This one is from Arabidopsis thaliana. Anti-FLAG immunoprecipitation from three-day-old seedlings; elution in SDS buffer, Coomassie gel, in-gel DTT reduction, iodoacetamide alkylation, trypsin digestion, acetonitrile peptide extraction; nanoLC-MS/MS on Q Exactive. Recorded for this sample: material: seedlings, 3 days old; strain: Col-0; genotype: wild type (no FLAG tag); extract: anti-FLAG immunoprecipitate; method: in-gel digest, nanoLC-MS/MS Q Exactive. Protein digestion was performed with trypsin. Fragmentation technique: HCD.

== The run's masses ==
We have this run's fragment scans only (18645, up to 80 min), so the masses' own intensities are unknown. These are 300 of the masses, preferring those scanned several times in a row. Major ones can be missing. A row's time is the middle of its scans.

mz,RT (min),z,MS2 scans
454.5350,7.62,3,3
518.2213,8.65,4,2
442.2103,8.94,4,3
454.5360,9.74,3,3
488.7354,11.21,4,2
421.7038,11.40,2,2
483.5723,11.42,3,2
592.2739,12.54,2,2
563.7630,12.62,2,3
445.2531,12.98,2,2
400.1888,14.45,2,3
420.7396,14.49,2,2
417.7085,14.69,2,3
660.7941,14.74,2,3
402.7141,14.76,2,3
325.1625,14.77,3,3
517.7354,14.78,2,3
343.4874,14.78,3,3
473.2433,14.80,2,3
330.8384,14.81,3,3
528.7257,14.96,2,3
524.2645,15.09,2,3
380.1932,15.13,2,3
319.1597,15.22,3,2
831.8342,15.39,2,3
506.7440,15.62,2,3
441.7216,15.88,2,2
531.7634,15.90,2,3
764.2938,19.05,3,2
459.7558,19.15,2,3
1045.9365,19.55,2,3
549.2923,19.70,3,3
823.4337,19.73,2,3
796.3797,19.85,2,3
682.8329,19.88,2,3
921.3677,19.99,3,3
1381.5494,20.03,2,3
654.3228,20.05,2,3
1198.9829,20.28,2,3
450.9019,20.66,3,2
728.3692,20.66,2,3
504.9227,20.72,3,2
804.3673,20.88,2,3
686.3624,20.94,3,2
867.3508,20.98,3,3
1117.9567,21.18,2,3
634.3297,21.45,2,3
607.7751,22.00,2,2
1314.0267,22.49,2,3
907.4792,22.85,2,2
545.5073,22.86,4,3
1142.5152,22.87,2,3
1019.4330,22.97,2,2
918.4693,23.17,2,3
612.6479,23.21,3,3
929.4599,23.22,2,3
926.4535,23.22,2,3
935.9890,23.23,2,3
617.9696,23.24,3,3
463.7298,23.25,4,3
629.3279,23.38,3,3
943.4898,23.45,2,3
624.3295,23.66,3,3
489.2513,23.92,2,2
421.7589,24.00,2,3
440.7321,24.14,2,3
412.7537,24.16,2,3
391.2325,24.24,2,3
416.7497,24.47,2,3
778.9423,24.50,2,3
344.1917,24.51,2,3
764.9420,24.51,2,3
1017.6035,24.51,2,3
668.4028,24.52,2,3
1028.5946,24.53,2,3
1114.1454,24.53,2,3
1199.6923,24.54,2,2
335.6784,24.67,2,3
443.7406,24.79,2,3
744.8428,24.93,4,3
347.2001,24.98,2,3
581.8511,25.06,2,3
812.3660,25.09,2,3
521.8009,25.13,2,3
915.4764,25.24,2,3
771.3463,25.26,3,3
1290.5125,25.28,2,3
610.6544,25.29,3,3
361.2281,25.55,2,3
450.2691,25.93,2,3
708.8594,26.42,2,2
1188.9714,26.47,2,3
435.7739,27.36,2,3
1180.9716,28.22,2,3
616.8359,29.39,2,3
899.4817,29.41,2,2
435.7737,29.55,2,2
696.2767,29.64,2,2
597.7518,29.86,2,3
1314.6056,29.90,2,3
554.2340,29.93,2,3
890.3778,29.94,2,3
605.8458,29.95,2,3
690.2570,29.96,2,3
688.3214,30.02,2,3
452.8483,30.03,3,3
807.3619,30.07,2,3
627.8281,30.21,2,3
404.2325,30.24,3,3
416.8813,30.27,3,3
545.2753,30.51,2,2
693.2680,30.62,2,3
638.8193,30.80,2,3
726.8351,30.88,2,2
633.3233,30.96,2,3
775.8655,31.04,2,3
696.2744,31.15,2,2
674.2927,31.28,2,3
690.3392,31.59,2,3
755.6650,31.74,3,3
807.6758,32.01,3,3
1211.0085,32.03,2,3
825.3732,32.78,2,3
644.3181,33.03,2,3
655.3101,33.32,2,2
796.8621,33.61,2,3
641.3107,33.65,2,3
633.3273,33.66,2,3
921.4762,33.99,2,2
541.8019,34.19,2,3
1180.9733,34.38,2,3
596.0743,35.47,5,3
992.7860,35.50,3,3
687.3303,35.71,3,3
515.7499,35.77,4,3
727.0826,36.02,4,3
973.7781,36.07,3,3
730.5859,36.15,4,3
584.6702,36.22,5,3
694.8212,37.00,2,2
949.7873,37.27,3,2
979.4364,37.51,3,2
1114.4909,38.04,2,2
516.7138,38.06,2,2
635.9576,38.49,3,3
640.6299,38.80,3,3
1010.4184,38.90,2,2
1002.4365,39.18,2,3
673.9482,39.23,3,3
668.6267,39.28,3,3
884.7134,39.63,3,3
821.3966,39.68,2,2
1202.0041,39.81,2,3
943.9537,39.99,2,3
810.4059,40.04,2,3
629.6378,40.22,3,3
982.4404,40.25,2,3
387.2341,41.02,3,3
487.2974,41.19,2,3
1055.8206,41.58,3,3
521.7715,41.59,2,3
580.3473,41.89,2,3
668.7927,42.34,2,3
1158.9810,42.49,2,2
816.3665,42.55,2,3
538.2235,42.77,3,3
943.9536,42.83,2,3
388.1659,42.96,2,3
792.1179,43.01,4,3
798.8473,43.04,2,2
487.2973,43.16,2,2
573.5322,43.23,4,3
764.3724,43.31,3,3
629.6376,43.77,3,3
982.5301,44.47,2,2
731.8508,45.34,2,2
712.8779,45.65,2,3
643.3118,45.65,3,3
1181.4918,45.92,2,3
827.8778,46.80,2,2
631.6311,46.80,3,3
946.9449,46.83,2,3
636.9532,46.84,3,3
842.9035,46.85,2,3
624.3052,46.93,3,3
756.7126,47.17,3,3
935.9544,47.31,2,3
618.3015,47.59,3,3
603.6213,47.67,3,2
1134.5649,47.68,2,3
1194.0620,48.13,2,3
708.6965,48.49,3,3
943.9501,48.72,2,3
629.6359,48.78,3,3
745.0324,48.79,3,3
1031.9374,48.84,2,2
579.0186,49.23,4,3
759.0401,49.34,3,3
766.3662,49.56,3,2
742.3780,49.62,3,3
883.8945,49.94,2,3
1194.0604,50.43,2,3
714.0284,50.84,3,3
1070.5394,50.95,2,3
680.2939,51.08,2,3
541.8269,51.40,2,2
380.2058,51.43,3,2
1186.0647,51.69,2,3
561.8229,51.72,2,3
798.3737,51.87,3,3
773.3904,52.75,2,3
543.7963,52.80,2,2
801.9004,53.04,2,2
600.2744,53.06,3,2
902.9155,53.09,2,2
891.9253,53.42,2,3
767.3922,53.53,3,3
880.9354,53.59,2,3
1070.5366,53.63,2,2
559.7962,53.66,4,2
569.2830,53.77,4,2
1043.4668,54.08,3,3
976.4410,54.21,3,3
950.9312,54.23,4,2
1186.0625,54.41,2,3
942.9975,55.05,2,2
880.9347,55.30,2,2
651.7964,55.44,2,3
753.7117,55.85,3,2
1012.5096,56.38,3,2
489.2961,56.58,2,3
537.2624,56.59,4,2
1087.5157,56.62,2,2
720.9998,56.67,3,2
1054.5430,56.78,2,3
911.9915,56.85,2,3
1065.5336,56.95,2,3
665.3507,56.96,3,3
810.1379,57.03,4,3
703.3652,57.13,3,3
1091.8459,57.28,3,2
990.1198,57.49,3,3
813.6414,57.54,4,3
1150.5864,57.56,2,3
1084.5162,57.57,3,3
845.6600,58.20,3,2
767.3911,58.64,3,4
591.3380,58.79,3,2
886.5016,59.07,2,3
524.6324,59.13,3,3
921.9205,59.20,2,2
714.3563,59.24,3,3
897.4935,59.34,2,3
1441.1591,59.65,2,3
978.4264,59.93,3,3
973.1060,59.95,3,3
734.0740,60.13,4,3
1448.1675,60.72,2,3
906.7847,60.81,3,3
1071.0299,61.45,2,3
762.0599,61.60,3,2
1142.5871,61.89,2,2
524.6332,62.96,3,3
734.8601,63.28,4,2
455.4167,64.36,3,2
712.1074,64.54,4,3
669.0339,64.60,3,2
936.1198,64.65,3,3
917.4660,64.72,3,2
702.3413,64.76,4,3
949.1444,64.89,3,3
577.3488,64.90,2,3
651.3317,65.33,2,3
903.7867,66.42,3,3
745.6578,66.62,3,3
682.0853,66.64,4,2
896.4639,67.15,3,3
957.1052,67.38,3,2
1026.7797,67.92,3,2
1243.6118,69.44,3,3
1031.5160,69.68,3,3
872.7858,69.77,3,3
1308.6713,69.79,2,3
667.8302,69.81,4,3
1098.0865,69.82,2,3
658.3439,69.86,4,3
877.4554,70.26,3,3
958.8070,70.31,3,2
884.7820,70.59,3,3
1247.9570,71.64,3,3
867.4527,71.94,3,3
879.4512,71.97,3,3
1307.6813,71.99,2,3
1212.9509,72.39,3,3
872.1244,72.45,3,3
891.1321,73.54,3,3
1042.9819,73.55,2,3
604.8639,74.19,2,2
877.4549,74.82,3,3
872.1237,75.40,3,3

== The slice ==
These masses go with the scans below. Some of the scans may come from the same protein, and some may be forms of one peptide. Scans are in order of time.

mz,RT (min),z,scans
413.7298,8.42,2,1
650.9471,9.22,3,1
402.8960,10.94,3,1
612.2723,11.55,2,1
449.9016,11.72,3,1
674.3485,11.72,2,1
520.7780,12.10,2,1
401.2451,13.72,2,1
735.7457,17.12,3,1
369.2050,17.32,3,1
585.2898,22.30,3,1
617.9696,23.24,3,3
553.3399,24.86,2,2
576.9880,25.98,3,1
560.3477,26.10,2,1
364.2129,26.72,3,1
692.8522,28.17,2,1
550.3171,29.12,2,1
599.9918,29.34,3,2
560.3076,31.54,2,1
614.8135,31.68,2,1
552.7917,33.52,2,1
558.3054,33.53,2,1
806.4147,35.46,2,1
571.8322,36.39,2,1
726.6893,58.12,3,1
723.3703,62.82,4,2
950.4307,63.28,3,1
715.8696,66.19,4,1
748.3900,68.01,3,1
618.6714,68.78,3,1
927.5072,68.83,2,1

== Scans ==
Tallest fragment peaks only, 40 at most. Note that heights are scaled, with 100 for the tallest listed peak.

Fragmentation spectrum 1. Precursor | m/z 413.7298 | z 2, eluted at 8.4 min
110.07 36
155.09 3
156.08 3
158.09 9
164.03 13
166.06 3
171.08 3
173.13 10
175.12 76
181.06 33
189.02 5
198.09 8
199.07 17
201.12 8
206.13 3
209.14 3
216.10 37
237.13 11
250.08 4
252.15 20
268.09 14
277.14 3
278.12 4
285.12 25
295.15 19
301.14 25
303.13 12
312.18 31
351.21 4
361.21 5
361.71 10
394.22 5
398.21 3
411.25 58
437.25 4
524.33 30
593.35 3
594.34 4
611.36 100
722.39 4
Possible identities: {"NTSLVHR": 0.99}
From: beta-fructofuranosidase (AT9943_LOCUS1044, A0A7G2DT37)
Fragment matches: 175.12 y1 | 312.18 y2 | 411.25 y3 | 524.33 y4 | 611.36 y5 | 216.10 b2 | 303.13 b3 | 158.09 y1-NH3 | 295.15 y2-NH3 | 394.22 y3-NH3 | 593.35 y5-H2O | 594.34 y5-NH3 | 198.09 b2-H2O | 199.07 b2-NH3 | 285.12 b3-H2O | 398.21 b4-H2O | 173.13 internal-SL-CO | 201.12 internal-SL | 209.14 internal-VH-CO | 237.13 internal-VH | 437.25 internal-SLVH | 110.07 immonium H

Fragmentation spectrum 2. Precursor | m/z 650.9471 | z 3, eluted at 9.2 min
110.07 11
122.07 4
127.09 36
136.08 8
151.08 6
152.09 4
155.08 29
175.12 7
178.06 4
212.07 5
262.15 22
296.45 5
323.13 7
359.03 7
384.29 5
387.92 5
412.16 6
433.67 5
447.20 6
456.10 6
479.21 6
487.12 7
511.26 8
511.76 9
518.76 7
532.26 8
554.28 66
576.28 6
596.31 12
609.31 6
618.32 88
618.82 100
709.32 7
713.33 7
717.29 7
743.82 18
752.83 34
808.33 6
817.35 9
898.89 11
Possible identities: {"GPYESGSGHSSGLGHQESR, carrying a sodium ion in place of a proton (+21.982 Da) at an undetermined site": 0.40}
From: Hornerin (HRNR, Q86YZ3, Homo sapiens), a common contaminant, if the peptide is right
Fragment matches: 175.12 y1 | 262.15 y2 | 709.32 y14^2 | 752.83 y15^2 | 817.35 y16^2 | 898.89 y17^2 | 155.08 b2 | 743.82 y15-H2O^2 | 717.29 b8-H2O | 127.09 a2 | 110.07 immonium H | 136.08 immonium Y

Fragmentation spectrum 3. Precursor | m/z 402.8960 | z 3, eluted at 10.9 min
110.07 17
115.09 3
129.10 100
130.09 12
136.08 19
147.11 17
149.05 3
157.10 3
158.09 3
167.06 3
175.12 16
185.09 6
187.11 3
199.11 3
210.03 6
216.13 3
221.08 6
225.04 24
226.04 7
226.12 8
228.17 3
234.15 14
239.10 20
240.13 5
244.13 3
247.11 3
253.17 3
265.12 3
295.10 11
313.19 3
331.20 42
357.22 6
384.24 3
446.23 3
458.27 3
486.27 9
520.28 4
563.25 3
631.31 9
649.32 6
Possible identities: {"VKEYLKDPSK": 0.99}
From: Large ribosomal subunit protein uL10y (RPP0B, Q42112)
Fragment matches: 147.11 y1 | 234.15 y2 | 331.20 y3 | 446.23 y4 | 228.17 b2 | 357.22 b3 | 520.28 b4 | 129.10 y1-H2O | 130.09 y1-NH3 | 216.13 y2-H2O | 313.19 y3-H2O | 157.10 y3-H2O^2 | 136.08 immonium Y

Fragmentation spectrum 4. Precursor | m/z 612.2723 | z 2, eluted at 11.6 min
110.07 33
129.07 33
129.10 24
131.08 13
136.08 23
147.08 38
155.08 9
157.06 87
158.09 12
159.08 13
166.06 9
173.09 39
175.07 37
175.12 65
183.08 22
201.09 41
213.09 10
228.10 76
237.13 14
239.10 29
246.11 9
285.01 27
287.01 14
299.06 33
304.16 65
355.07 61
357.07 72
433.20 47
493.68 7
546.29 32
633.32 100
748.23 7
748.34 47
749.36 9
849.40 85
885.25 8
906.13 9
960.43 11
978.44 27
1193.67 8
Possible identities: {"SSAETDSIEER": 0.99}
From: Alpha-amylase 3, chloroplastic (AMY3, Q94A41)
Fragment matches: 175.12 y1 | 304.16 y2 | 433.20 y3 | 546.29 y4 | 633.32 y5 | 748.34 y6 | 849.40 y7 | 978.44 y8 | 175.07 b2 | 246.11 b3 | 158.09 y1-NH3 | 960.43 y8-H2O | 157.06 b2-H2O | 228.10 b3-H2O | 147.08 a2 | 131.08 internal-SA-CO | 159.08 internal-SA | 173.09 internal-AE-CO | 183.08 internal-AE-H2O | 201.09 internal-AE

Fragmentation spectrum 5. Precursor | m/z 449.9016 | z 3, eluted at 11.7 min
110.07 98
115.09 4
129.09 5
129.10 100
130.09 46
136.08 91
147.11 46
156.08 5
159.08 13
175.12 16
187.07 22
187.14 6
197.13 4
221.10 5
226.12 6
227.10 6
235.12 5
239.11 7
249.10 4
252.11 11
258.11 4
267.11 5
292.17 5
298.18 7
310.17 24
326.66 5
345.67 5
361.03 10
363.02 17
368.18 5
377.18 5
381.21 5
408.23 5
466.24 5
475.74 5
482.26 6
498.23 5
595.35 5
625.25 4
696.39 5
Possible identities: {"KDAAEHTLTAYK": 0.99}
From: 14-3-3-like protein GF14 chi (GRF1, P42643) (or a close relative)
Fragment matches: 147.11 y1 | 310.17 y2 | 381.21 y3 | 482.26 y4 | 298.18 y5^2 | 696.39 y6 | 326.66 b6^2 | 377.18 b7^2 | 129.10 y1-H2O | 130.09 y1-NH3 | 292.17 y2-H2O | 408.23 y7-H2O^2 | 226.12 b2-H2O | 227.10 b2-NH3 | 368.18 b7-H2O^2 | 159.08 internal-DA-CO | 187.07 internal-DA | 221.10 internal-HT-H2O | 239.11 internal-HT | 249.10 internal-EH-H2O | 258.11 internal-DAA | 267.11 internal-EH | 110.07 immonium H | 136.08 immonium Y

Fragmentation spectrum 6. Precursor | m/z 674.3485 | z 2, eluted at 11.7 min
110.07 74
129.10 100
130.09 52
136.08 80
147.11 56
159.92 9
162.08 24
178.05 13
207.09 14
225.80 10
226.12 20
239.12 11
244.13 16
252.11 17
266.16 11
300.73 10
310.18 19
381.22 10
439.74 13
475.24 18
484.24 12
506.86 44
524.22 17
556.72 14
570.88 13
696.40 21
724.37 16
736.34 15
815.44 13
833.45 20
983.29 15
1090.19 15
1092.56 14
Same neutral mass as scan 5, at another charge and at about the same time. The peaks in common include scan 5's y1, y2, y3 and y6.
Possible identities: {"KDAAEHTLTAYK": 0.99}
From: 14-3-3-like protein GF14 chi (GRF1, P42643) (or a close relative)
Fragment matches: 147.11 y1 | 310.18 y2 | 381.22 y3 | 696.40 y6 | 833.45 y7 | 244.13 b2 | 484.24 b9^2 | 129.10 y1-H2O | 130.09 y1-NH3 | 815.44 y7-H2O | 226.12 b2-H2O | 475.24 b9-H2O^2 | 239.12 internal-HT | 110.07 immonium H | 136.08 immonium Y

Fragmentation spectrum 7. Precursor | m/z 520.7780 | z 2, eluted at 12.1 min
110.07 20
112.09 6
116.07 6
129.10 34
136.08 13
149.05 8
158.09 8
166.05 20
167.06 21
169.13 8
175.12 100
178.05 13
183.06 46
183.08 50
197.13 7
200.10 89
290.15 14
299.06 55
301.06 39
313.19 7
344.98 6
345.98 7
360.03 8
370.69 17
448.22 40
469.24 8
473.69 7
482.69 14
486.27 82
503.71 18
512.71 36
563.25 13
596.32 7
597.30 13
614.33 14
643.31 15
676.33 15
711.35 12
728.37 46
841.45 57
Possible identities: {"AQLNQPVDR": 0.99}
From: Triacylglycerol lipase OBL1 (OBL1, F4JFU8)
Fragment matches: 175.12 y1 | 290.15 y2 | 486.27 y4 | 614.33 y5 | 728.37 y6 | 841.45 y7 | 200.10 b2 | 313.19 b3 | 158.09 y1-NH3 | 469.24 y4-NH3 | 596.32 y5-H2O | 597.30 y5-NH3 | 711.35 y6-NH3 | 183.08 b2-NH3 | 169.13 internal-PV-CO | 197.13 internal-PV | 112.09 immonium R-NH3

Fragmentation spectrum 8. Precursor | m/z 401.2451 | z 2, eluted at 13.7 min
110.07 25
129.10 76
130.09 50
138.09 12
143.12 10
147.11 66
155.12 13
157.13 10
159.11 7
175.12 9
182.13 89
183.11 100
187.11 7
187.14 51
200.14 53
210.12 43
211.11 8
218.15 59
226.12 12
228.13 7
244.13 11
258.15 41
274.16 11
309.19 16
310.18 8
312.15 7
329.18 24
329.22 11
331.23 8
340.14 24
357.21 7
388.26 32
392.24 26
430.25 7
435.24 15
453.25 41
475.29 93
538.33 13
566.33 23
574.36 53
Possible identities: {"QVVSGLAK": 0.99}
From: Nucleic acid-binding, OB-fold-like protein (At2g40660, Q93VB0)
Fragment matches: 147.11 y1 | 218.15 y2 | 331.23 y3 | 388.26 y4 | 475.29 y5 | 574.36 y6 | 228.13 b2 | 129.10 y1-H2O | 130.09 y1-NH3 | 210.12 b2-H2O | 211.11 b2-NH3 | 309.19 b3-H2O | 310.18 b3-NH3 | 453.25 b5-H2O | 566.33 b6-H2O | 200.14 a2 | 392.24 p-H2O^2 | 159.11 internal-VS-CO | 187.11 internal-VS | 226.12 internal-VSG-H2O | 244.13 internal-VSG | 258.15 internal-SGL | 329.18 internal-SGLA | 357.21 internal-VSGL

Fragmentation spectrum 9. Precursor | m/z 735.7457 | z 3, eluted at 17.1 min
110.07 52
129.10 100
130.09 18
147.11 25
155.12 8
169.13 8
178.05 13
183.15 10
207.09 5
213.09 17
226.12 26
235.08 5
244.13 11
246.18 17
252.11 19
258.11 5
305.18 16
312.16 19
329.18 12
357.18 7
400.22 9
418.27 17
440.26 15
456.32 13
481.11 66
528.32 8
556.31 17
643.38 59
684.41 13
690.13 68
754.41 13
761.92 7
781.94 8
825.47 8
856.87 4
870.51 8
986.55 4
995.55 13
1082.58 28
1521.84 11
Possible identities: {"KAAEGVKPVDKPDVQPQLGTK": 0.99}
From: Nucleic acid-binding, OB-fold-like protein (At2g40660, Q93VB0)
Fragment matches: 147.11 y1 | 305.18 y3 | 418.27 y4 | 643.38 y6 | 870.51 y8 | 1082.58 y10 | 1521.84 y14 | 825.47 y15^2 | 400.22 b4 | 556.31 b6 | 684.41 b7 | 995.55 b10 | 781.94 b15^2 | 129.10 y1-H2O | 130.09 y1-NH3 | 528.32 y5-H2O | 754.41 y7-NH3 | 258.11 internal-AEG | 312.16 internal-PVD | 357.18 internal-AEGV

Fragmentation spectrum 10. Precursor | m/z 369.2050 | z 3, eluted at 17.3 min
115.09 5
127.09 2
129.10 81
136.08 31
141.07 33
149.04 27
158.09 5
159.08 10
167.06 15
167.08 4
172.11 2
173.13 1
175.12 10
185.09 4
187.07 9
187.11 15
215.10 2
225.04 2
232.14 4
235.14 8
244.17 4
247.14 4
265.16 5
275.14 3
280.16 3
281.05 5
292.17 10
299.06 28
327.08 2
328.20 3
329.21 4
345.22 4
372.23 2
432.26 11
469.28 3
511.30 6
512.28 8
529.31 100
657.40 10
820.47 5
Possible identities: {"ADVYKPSLGR": 0.99}
From: 12S seed storage protein CRC (CRC, Q96318)
Fragment matches: 175.12 y1 | 232.14 y2 | 345.22 y3 | 432.26 y4 | 529.31 y5 | 265.16 y5^2 | 657.40 y6 | 329.21 y6^2 | 820.47 y7 | 187.07 b2 | 158.09 y1-NH3 | 328.20 y3-NH3 | 511.30 y5-H2O | 512.28 y5-NH3 | 159.08 a2 | 167.08 internal-PS-H2O | 185.09 internal-PS | 292.17 internal-YK | 136.08 immonium Y

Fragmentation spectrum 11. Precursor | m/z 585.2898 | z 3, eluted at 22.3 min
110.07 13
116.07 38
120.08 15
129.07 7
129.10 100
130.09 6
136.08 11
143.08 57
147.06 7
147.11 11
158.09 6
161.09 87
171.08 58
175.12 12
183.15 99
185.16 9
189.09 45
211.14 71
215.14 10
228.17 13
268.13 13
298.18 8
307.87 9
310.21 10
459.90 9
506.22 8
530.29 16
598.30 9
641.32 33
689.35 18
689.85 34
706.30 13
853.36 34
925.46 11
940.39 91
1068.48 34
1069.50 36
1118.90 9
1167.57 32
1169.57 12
Possible identities: {"TSTSPIVKSFNR[+14.0157]NEC[+57.0215]": 0.45, "TSTSPIVKSFNRNE[+14.0157]C[+57.0215]": 0.40}
Fragment matches (first sequence): 706.30 y5 | 853.36 y6 | 940.39 y7 | 1068.48 y8 | 1167.57 y9 | 689.35 y11^2 | 189.09 b2 | 171.08 b2-H2O | 161.09 a2 | 298.18 internal-SPI | 310.21 internal-PIV | 120.08 immonium F

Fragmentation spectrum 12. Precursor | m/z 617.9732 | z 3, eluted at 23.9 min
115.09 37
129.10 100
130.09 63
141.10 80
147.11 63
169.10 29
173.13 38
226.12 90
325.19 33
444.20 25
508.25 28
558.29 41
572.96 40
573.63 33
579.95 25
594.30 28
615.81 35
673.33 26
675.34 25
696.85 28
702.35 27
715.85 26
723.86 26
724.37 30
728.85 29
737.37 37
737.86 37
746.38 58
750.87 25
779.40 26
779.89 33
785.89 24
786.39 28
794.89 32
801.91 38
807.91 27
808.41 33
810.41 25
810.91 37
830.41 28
Possible identities: unknown

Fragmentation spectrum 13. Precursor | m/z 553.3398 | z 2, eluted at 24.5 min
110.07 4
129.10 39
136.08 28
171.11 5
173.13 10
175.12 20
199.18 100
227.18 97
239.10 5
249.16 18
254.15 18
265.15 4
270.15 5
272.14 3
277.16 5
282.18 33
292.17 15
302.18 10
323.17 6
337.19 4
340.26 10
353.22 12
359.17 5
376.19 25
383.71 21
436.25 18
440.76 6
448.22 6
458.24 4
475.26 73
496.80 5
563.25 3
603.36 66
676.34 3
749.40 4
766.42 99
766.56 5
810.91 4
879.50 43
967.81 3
Possible identities: {"LLIYKVSNR": 0.99}
Fragment matches: 175.12 y1 | 376.19 y3 | 475.26 y4 | 603.36 y5 | 302.18 y5^2 | 766.42 y6 | 383.71 y6^2 | 879.50 y7 | 496.80 y8^2 | 227.18 b2 | 340.26 b3 | 272.14 y2-NH3 | 359.17 y3-NH3 | 458.24 y4-NH3 | 749.40 y6-NH3 | 199.18 a2 | 249.16 internal-IY-CO | 277.16 internal-IY | 292.17 internal-YK | 136.08 immonium Y

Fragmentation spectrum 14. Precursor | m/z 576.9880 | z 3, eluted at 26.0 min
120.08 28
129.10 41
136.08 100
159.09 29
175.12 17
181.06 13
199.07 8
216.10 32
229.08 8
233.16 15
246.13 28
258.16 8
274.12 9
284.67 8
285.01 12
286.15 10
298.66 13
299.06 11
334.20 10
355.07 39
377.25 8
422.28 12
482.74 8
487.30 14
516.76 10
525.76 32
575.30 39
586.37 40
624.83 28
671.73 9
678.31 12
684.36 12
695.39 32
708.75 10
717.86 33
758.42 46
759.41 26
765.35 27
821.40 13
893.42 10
Possible identities: {"C[+71.0371]VKPPVIYGDVSRPK": 0.40}
From: 5-methyltetrahydropteroyltriglutamate--homocysteine methyltransferase 1 (MS1, O50008) (or a close relative), if the peptide is right
Fragment matches: 487.30 y4 | 586.37 y5 | 758.42 y7 | 274.12 b2 | 298.66 b5^2 | 695.39 b6 | 129.10 y1-H2O | 684.36 y6-NH3 | 246.13 a2 | 422.28 internal-VKPP | 136.08 immonium Y

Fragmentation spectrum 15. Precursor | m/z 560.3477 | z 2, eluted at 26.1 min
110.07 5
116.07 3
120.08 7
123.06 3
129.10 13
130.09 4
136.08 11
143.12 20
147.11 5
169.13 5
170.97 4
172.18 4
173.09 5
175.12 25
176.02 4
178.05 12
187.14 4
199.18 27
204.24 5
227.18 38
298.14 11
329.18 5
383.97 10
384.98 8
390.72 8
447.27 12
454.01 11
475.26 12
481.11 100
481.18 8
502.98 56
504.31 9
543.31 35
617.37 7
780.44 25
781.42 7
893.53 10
Relative to scan 13, the neutral mass is about 14.02 Da heavier. The peaks in common include scan 13's b2, y1 and y4. Moved by the same mass, divided by the ion's charge: that scan's y5 to 617.37, y6 to 780.44, y6^2 to 390.72, y7 to 893.53.
Possible identities: {"LLIYK[+14.0157]VSNR": 0.90}
Fragment matches: 175.12 y1 | 475.26 y4 | 617.37 y5 | 780.44 y6 | 390.72 y6^2 | 893.53 y7 | 447.27 y7^2 | 227.18 b2 | 199.18 a2 | 136.08 immonium Y

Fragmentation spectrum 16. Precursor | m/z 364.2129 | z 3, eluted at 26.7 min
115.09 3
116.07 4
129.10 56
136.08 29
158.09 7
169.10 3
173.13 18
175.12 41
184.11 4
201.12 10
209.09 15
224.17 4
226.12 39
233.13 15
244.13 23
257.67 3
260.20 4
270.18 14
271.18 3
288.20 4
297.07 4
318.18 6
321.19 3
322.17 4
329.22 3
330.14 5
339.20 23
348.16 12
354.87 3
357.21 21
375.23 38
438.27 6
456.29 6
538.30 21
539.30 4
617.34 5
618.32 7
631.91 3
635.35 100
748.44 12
Possible identities: {"VDKLPYSIR": 0.99}
From: Aconitate hydratase 3, mitochondrial (ACO3, Q9SIB9)
Fragment matches: 175.12 y1 | 288.20 y2 | 375.23 y3 | 538.30 y4 | 635.35 y5 | 318.18 y5^2 | 748.44 y6 | 456.29 b4 | 158.09 y1-NH3 | 271.18 y2-NH3 | 617.34 y5-H2O | 618.32 y5-NH3 | 438.27 b4-H2O | 173.13 internal-SI-CO | 201.12 internal-SI | 244.13 internal-DK | 330.14 internal-PYS-H2O | 348.16 internal-PYS | 357.21 internal-DKL | 136.08 immonium Y

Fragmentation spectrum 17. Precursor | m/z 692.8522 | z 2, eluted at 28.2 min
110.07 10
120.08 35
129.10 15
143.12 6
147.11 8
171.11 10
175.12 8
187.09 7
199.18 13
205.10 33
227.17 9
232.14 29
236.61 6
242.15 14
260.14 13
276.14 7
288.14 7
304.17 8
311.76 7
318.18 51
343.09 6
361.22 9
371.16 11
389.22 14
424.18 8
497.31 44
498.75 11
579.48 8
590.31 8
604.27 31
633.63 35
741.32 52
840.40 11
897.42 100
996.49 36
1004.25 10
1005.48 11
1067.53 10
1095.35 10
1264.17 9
Possible identities: {"FGLAVGVHNEEGR": 0.99}
From: Nitrilase 1 (NIT1, P32961) (or a close relative)
Fragment matches: 175.12 y1 | 232.14 y2 | 604.27 y5 | 741.32 y6 | 371.16 y6^2 | 840.40 y7 | 897.42 y8 | 996.49 y9 | 498.75 y9^2 | 1067.53 y10 | 205.10 b2 | 318.18 b3 | 389.22 b4 | 187.09 b2-H2O | 361.22 a4 | 143.12 internal-GL-CO | 171.11 internal-GL | 242.15 internal-GLA | 110.07 immonium H | 120.08 immonium F

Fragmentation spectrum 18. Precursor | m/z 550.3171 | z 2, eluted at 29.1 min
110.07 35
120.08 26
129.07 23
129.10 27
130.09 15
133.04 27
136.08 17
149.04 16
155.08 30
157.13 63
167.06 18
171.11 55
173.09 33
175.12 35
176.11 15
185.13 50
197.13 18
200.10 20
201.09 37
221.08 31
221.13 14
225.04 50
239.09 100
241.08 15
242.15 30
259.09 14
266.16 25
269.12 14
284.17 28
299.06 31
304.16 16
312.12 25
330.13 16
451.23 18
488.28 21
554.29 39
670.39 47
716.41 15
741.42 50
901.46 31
Possible identities: {"LGAAATAFLHK": 0.90}
From: Protein TIC 56, chloroplastic (TIC56, Q7Y1W1)
Fragment matches: 284.17 y2 | 716.41 y6 | 171.11 b2 | 242.15 b3 | 129.10 y1-H2O | 130.09 y1-NH3 | 266.16 y2-H2O | 110.07 immonium H | 120.08 immonium F

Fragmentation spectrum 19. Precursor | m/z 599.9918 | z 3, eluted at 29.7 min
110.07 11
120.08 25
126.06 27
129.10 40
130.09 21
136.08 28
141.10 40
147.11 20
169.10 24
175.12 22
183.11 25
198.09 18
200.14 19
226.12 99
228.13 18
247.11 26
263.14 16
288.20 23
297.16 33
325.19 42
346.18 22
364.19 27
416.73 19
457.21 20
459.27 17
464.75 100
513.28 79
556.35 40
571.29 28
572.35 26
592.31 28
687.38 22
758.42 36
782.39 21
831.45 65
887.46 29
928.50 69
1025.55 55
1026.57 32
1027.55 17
Possible identities: {"APQVYTIPPPKEQMAK": 0.90}
Fragment matches: 147.11 y1 | 831.45 y7 | 928.50 y8 | 464.75 y8^2 | 1025.55 y9 | 513.28 y9^2 | 169.10 b2 | 297.16 b3 | 129.10 y1-H2O | 130.09 y1-NH3 | 200.14 y2-H2O | 782.39 b14-NH3^2 | 141.10 a2 | 226.12 internal-PQ | 228.13 internal-QV | 263.14 internal-VY | 325.19 internal-PQV | 346.18 internal-VYT-H2O | 364.19 internal-VYT | 136.08 immonium Y

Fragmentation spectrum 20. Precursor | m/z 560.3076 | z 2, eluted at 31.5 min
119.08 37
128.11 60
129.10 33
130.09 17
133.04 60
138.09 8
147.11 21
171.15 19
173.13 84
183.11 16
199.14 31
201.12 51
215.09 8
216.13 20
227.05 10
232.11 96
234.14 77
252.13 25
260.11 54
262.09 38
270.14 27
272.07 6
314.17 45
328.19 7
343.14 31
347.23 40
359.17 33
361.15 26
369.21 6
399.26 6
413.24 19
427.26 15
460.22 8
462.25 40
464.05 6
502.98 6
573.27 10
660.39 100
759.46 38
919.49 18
Possible identities: {"VTC[+57.0215]VVVDISK": 0.99}
Fragment matches: 147.11 y1 | 234.14 y2 | 347.23 y3 | 462.25 y4 | 660.39 y6 | 759.46 y7 | 919.49 y8 | 201.12 b2 | 361.15 b3 | 460.22 b4 | 129.10 y1-H2O | 130.09 y1-NH3 | 216.13 y2-H2O | 183.11 b2-H2O | 343.14 b3-H2O | 173.13 a2 | 171.15 internal-VV-CO | 199.14 internal-VV | 232.11 internal-C[+57.0215]V-CO | 260.11 internal-C[+57.0215]V | 262.09 internal-TC[+57.0215] | 314.17 internal-VVD | 328.19 internal-VDI | 359.17 internal-C[+57.0215]VV | 413.24 internal-VVVD | 427.26 internal-VVDI | 133.04 immonium C(cam)

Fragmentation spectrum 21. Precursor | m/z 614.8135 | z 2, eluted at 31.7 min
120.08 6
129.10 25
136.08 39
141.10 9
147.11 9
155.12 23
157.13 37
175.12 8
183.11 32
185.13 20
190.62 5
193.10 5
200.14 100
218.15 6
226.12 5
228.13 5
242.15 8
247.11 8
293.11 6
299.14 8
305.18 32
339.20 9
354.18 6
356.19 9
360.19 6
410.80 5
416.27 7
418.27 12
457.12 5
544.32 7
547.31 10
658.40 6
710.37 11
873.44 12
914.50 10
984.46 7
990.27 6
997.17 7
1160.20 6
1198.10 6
Possible identities: {"NLQYYEISAK": 0.99}
From: hypothetical protein (AT9943_LOCUS19623, A0A7G2FBV7) (or a close relative)
Fragment matches: 147.11 y1 | 218.15 y2 | 305.18 y3 | 418.27 y4 | 547.31 y5 | 710.37 y6 | 873.44 y7 | 228.13 b2 | 356.19 b3 | 129.10 y1-H2O | 984.46 y8-NH3 | 200.14 a2 | 242.15 internal-LQ | 293.11 internal-YE | 136.08 immonium Y

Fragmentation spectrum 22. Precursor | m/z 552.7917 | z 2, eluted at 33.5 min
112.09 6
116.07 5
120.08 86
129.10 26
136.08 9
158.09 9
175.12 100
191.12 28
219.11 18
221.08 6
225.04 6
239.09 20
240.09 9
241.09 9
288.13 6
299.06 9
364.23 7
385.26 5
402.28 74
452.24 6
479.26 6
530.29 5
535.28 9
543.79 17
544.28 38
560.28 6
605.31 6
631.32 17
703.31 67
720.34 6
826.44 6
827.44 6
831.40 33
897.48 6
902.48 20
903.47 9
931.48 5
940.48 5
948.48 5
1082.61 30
Possible identities: {"FASFIDKVR plus a sodium ion in place of a proton (+21.982 Da), site not determined": 0.85}
From: Keratin, type II cytoskeletal 2 epidermal (KRT2, P35908, Homo sapiens) (or a close relative), a common contaminant
Fragment matches: 175.12 y1 | 402.28 y3 | 479.26 y8^2 | 219.11 b2 | 703.31 b6 | 831.40 b7 | 158.09 y1-NH3 | 385.26 y3-NH3 | 940.48 y8-NH3 | 288.13 b3-H2O | 191.12 a2 | 543.79 p-H2O^2 | 544.28 p-NH3^2 | 112.09 immonium R-NH3 | 120.08 immonium F

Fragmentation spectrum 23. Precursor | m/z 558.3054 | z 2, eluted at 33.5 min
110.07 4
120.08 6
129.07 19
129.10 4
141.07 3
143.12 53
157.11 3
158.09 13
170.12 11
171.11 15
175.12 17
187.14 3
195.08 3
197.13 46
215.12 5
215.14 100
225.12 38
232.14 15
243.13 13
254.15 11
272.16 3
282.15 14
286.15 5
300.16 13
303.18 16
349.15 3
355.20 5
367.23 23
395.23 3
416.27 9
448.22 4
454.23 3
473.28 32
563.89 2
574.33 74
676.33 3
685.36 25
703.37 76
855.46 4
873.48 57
Possible identities: {"EIGIETGLAGR": 0.99}
From: Oleosin (At5g56100, A0A178UG17)
Fragment matches: 175.12 y1 | 232.14 y2 | 303.18 y3 | 416.27 y4 | 473.28 y5 | 574.33 y6 | 703.37 y7 | 873.48 y9 | 243.13 b2 | 300.16 b3 | 157.11 y1-H2O | 158.09 y1-NH3 | 286.15 y3-NH3 | 685.36 y7-H2O | 225.12 b2-H2O | 282.15 b3-H2O | 395.23 b4-H2O | 215.14 a2 | 272.16 a3 | 129.07 internal-AG | 143.12 internal-IG-CO | 171.11 internal-IG

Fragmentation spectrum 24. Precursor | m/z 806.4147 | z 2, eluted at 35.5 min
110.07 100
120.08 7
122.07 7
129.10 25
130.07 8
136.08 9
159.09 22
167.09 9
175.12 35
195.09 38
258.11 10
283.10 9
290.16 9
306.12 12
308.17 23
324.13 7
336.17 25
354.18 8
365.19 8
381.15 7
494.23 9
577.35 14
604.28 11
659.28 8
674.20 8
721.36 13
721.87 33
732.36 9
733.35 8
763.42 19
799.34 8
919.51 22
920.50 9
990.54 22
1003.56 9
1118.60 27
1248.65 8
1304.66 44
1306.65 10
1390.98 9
Possible identities: {"IGHGEGAAGVGEAALFR": 0.99}
From: C2H2-type domain-containing protein (AXX17_At1g58700, A0A178WQL9)
Fragment matches: 175.12 y1 | 577.35 y5 | 763.42 y7 | 919.51 y9 | 990.54 y10 | 1118.60 y12 | 1304.66 y14 | 721.36 y15^2 | 308.17 b3 | 365.19 b4 | 494.23 b5 | 290.16 b3-H2O | 604.28 b7-H2O | 167.09 internal-GH-CO | 195.09 internal-GH | 258.11 internal-EGA | 306.12 internal-HGE-H2O | 324.13 internal-HGE | 381.15 internal-GHGE | 110.07 immonium H | 120.08 immonium F

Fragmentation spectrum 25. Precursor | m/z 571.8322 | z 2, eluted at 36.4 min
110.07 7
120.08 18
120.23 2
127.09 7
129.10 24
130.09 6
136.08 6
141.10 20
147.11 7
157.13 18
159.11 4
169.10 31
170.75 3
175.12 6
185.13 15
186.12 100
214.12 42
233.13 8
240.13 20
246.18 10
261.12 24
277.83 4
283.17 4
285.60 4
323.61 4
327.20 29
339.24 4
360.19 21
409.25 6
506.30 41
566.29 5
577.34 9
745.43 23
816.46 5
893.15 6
Possible identities: {"NVLAPAAPYVK": 0.99}
From: Assimilatory sulfite reductase (ferredoxin), chloroplastic (SIR, Q9LZ66)
Fragment matches: 147.11 y1 | 246.18 y2 | 409.25 y3 | 506.30 y4 | 577.34 y5 | 745.43 y7 | 816.46 y8 | 214.12 b2 | 327.20 b3 | 129.10 y1-H2O | 130.09 y1-NH3 | 186.12 a2 | 141.10 internal-AP-CO | 157.13 internal-LA-CO | 169.10 internal-AP | 185.13 internal-LA | 233.13 internal-PY-CO | 240.13 internal-APA | 261.12 internal-PY | 360.19 internal-PYV | 136.08 immonium Y

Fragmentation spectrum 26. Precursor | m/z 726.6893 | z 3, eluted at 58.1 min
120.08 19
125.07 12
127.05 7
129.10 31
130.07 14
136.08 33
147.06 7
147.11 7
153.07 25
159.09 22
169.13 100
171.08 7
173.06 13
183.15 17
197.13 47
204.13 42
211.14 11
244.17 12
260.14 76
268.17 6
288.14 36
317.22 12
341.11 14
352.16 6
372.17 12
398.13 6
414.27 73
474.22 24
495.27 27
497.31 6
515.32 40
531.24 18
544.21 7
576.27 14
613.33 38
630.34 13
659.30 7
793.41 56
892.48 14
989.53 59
Possible identities: {"C[+71.0371]IWGQGDGSTIPVYDTPIGK": 0.75}
From: Nitrilase 1 (NIT1, P32961) (or a close relative), if the peptide is right
Fragment matches: 147.11 y1 | 204.13 y2 | 317.22 y3 | 414.27 y4 | 515.32 y5 | 630.34 y6 | 793.41 y7 | 892.48 y8 | 989.53 y9 | 495.27 y9^2 | 288.14 b2 | 474.22 b3 | 531.24 b4 | 659.30 b5 | 129.10 y1-H2O | 497.31 y5-H2O | 147.06 a1 | 260.14 a2 | 169.13 internal-PV-CO | 173.06 internal-GD | 183.15 internal-IP-CO | 197.13 internal-PV | 211.14 internal-IP | 268.17 internal-PIG | 372.17 internal-WGQ | 576.27 internal-PVYDT | 136.08 immonium Y | 159.09 immonium W

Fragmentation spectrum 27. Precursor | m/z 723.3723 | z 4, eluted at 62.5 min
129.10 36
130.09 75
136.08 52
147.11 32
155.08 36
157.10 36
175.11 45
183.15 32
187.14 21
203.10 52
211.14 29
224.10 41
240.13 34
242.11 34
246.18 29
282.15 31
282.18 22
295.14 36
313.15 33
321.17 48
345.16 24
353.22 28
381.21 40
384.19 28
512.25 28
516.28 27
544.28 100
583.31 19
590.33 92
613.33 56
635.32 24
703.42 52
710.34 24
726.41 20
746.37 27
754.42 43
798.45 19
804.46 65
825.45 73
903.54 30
Possible identities: {"TTPPSVYPLAPGSAAQTNSM[+15.9949]VTLGC[+71.0371]LVK": 0.35}
Fragment matches: 147.11 y1 | 246.18 y2 | 590.33 y5 | 703.42 y6 | 804.46 y7 | 903.54 y8 | 203.10 b2 | 583.31 b6 | 746.37 b7 | 129.10 y1-H2O | 130.09 y1-NH3 | 516.28 y4-NH3 | 282.15 b3-H2O | 175.11 a2 | 224.10 internal-PGS-H2O | 242.11 internal-PGS | 282.18 internal-PLA | 313.15 internal-APGS | 345.16 internal-LGC[+71.0371] | 381.21 internal-PPSV | 384.19 internal-PGSAA | 512.25 internal-PGSAAQ | 544.28 internal-PPSVY | 136.08 immonium Y

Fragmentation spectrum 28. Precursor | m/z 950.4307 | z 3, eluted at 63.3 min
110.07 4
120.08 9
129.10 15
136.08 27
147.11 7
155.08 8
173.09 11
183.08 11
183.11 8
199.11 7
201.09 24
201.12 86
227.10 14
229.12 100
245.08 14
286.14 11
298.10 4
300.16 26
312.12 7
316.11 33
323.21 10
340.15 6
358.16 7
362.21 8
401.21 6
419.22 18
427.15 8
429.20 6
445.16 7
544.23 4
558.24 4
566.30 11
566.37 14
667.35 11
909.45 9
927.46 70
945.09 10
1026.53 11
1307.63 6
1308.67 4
Possible identities: no confident match

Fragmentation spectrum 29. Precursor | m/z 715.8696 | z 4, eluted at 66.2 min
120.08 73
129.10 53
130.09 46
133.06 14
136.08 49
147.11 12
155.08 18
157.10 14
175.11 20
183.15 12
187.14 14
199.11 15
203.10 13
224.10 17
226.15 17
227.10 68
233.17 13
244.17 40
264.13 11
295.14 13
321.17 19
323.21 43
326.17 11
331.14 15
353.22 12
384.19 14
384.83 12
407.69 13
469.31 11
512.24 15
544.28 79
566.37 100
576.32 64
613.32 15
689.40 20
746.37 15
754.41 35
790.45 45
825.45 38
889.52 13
Possible identities: {"TTPPSVYPLAPGSAAQTNSMVTLGC[+57.0215]LVK": 0.90}
Fragment matches: 147.11 y1 | 576.32 y5 | 689.40 y6 | 790.45 y7 | 889.52 y8 | 203.10 b2 | 746.37 b7 | 129.10 y1-H2O | 130.09 y1-NH3 | 175.11 a2 | 331.14 internal-LGC[+57.0215] | 384.19 internal-PGSAA | 512.24 internal-PGSAAQ | 544.28 internal-PPSVY | 136.08 immonium Y

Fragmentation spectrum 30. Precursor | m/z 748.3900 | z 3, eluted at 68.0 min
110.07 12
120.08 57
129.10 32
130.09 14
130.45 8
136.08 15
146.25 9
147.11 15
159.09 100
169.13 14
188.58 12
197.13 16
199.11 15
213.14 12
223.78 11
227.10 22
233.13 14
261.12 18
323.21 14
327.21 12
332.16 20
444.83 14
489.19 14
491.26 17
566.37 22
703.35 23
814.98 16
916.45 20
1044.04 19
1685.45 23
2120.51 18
Possible identities: {"M[+15.9949]LAVLEQNILWVNPDC[+71.0371]GLK": 0.40}
From: 5-methyltetrahydropteroyltriglutamate--homocysteine methyltransferase 1 (MS1, O50008) (or a close relative), if the peptide is right
Fragment matches: 147.11 y1 | 491.26 y4 | 703.35 y6 | 916.45 y8 | 261.12 b2 | 332.16 b3 | 129.10 y1-H2O | 130.09 y1-NH3 | 197.13 b2-CH4SO | 233.13 a2 | 159.09 immonium W

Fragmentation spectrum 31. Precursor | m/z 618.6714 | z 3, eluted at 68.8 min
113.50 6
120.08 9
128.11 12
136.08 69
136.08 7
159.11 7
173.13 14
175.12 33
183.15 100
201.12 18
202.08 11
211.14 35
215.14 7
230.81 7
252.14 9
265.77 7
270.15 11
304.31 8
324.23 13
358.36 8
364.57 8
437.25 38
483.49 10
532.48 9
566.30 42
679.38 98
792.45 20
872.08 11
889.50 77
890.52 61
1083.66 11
Possible identities: {"VTSVNSYTLPILEYVR": 0.90}
From: 12S seed storage protein CRC (CRC, Q96318)
Fragment matches: 175.12 y1 | 437.25 y3 | 566.30 y4 | 679.38 y5 | 792.45 y6 | 889.50 y7 | 201.12 b2 | 270.15 b3-H2O | 173.13 a2 | 183.15 internal-LP-CO | 202.08 internal-NS | 211.14 internal-LP | 215.14 internal-TL | 324.23 internal-LPI | 136.08 immonium Y

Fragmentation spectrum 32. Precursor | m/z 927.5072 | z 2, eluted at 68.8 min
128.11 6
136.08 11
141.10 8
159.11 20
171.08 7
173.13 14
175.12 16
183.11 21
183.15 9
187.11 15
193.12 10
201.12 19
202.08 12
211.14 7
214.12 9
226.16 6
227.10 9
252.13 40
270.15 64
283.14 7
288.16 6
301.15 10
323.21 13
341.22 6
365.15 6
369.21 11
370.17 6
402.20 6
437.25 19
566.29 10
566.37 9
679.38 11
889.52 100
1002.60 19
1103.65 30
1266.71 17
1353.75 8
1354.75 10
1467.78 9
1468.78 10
The same neutral mass as scan 31, at another charge and at about the same time. Recurring here: scan 31's b2, y1, y3, y4, y5 and y7.
Possible identities: {"VTSVNSYTLPILEYVR": 0.99}
From: 12S seed storage protein CRC (CRC, Q96318)
Fragment matches: 175.12 y1 | 437.25 y3 | 566.29 y4 | 679.38 y5 | 889.52 y7 | 1002.60 y8 | 1103.65 y9 | 1266.71 y10 | 1353.75 y11 | 1467.78 y12 | 201.12 b2 | 288.16 b3 | 183.11 b2-H2O | 270.15 b3-H2O | 369.21 b4-H2O | 173.13 a2 | 159.11 internal-SV-CO | 183.15 internal-LP-CO | 187.11 internal-SV | 202.08 internal-NS | 211.14 internal-LP | 214.12 internal-VN | 283.14 internal-SVN-H2O | 301.15 internal-SVN | 365.15 internal-NSY | 402.20 internal-TSVN | 136.08 immonium Y | 1354.75 y11 M+1 | 1468.78 y12 M+1

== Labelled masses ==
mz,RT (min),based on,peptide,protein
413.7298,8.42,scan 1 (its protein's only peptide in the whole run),NTSLVHR,beta-fructofuranosidase (A0A7G2DT37) (rests on one peptide)
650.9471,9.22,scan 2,GPYESGSGHSSGLGHQESR with a sodium ion in place of a proton (+21.982 Da) (unlocalised) (only a guess),"HRNR of Homo sapiens, a contaminant, if the peptide is right"
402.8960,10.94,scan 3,VKEYLKDPSK,RPP0B
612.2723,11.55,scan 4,SSAETDSIEER,AMY3
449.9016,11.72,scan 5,KDAAEHTLTAYK,GRF1 (or a close relative)
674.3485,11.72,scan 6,KDAAEHTLTAYK,GRF1 (or a close relative)
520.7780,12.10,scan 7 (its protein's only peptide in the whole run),AQLNQPVDR,OBL1 (rests on one peptide)
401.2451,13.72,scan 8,QVVSGLAK,"Nucleic acid-binding, OB-fold-like protein (Q93VB0)"
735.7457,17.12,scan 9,KAAEGVKPVDKPDVQPQLGTK,"Nucleic acid-binding, OB-fold-like protein (Q93VB0)"
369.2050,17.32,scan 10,ADVYKPSLGR,CRC
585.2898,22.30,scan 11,TSTSPIVKSFNR[+14.0157]NEC[+57.0215] (site uncertain),-
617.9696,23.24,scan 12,unknown,-
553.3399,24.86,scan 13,LLIYKVSNR,-
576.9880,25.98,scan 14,C[+71.0371]VKPPVIYGDVSRPK (only a guess),"MS1 (or a close relative), if the peptide is right"
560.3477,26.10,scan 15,LLIYK[+14.0157]VSNR,-
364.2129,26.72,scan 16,VDKLPYSIR,ACO3
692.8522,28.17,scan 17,FGLAVGVHNEEGR,NIT1 (or a close relative)
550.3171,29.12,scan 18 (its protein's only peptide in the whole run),LGAAATAFLHK,TIC56 (rests on one peptide)
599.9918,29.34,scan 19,APQVYTIPPPKEQMAK,-
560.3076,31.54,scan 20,VTC[+57.0215]VVVDISK,-
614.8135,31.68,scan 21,NLQYYEISAK,hypothetical protein (A0A7G2FBV7) (or a close relative)
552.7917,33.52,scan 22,"FASFIDKVR, carrying a sodium ion in place of a proton (+21.982 Da) at an undetermined site","KRT2 of Homo sapiens (or a close relative), a contaminant"
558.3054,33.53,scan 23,EIGIETGLAGR,Oleosin (A0A178UG17)
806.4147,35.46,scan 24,IGHGEGAAGVGEAALFR,C2H2-type domain-containing protein (A0A178WQL9)
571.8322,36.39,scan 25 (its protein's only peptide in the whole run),NVLAPAAPYVK,SIR (rests on one peptide)
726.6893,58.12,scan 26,C[+71.0371]IWGQGDGSTIPVYDTPIGK (uncertain),"NIT1 (or a close relative), if the peptide is right"
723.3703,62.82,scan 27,TTPPSVYPLAPGSAAQTNSM[+15.9949]VTLGC[+71.0371]LVK (only a guess),-
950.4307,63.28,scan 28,unknown,-
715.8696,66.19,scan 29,TTPPSVYPLAPGSAAQTNSMVTLGC[+57.0215]LVK,-
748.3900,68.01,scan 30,M[+15.9949]LAVLEQNILWVNPDC[+71.0371]GLK (only a guess),"MS1 (or a close relative), if the peptide is right"
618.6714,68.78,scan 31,VTSVNSYTLPILEYVR,CRC
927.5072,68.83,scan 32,VTSVNSYTLPILEYVR,CRC

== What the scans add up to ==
- Scans 8 and 9: 2 peptides of Nucleic acid-binding, OB-fold-like protein (At2g40660, Q93VB0). These scans cover residues 171-191 and 265-272 of its 389 residues.
- Scans 10, 31 and 32: 2 peptides of 12S seed storage protein CRC (CRC, Q96318). These scans cover residues 354-379 of its 524 residues.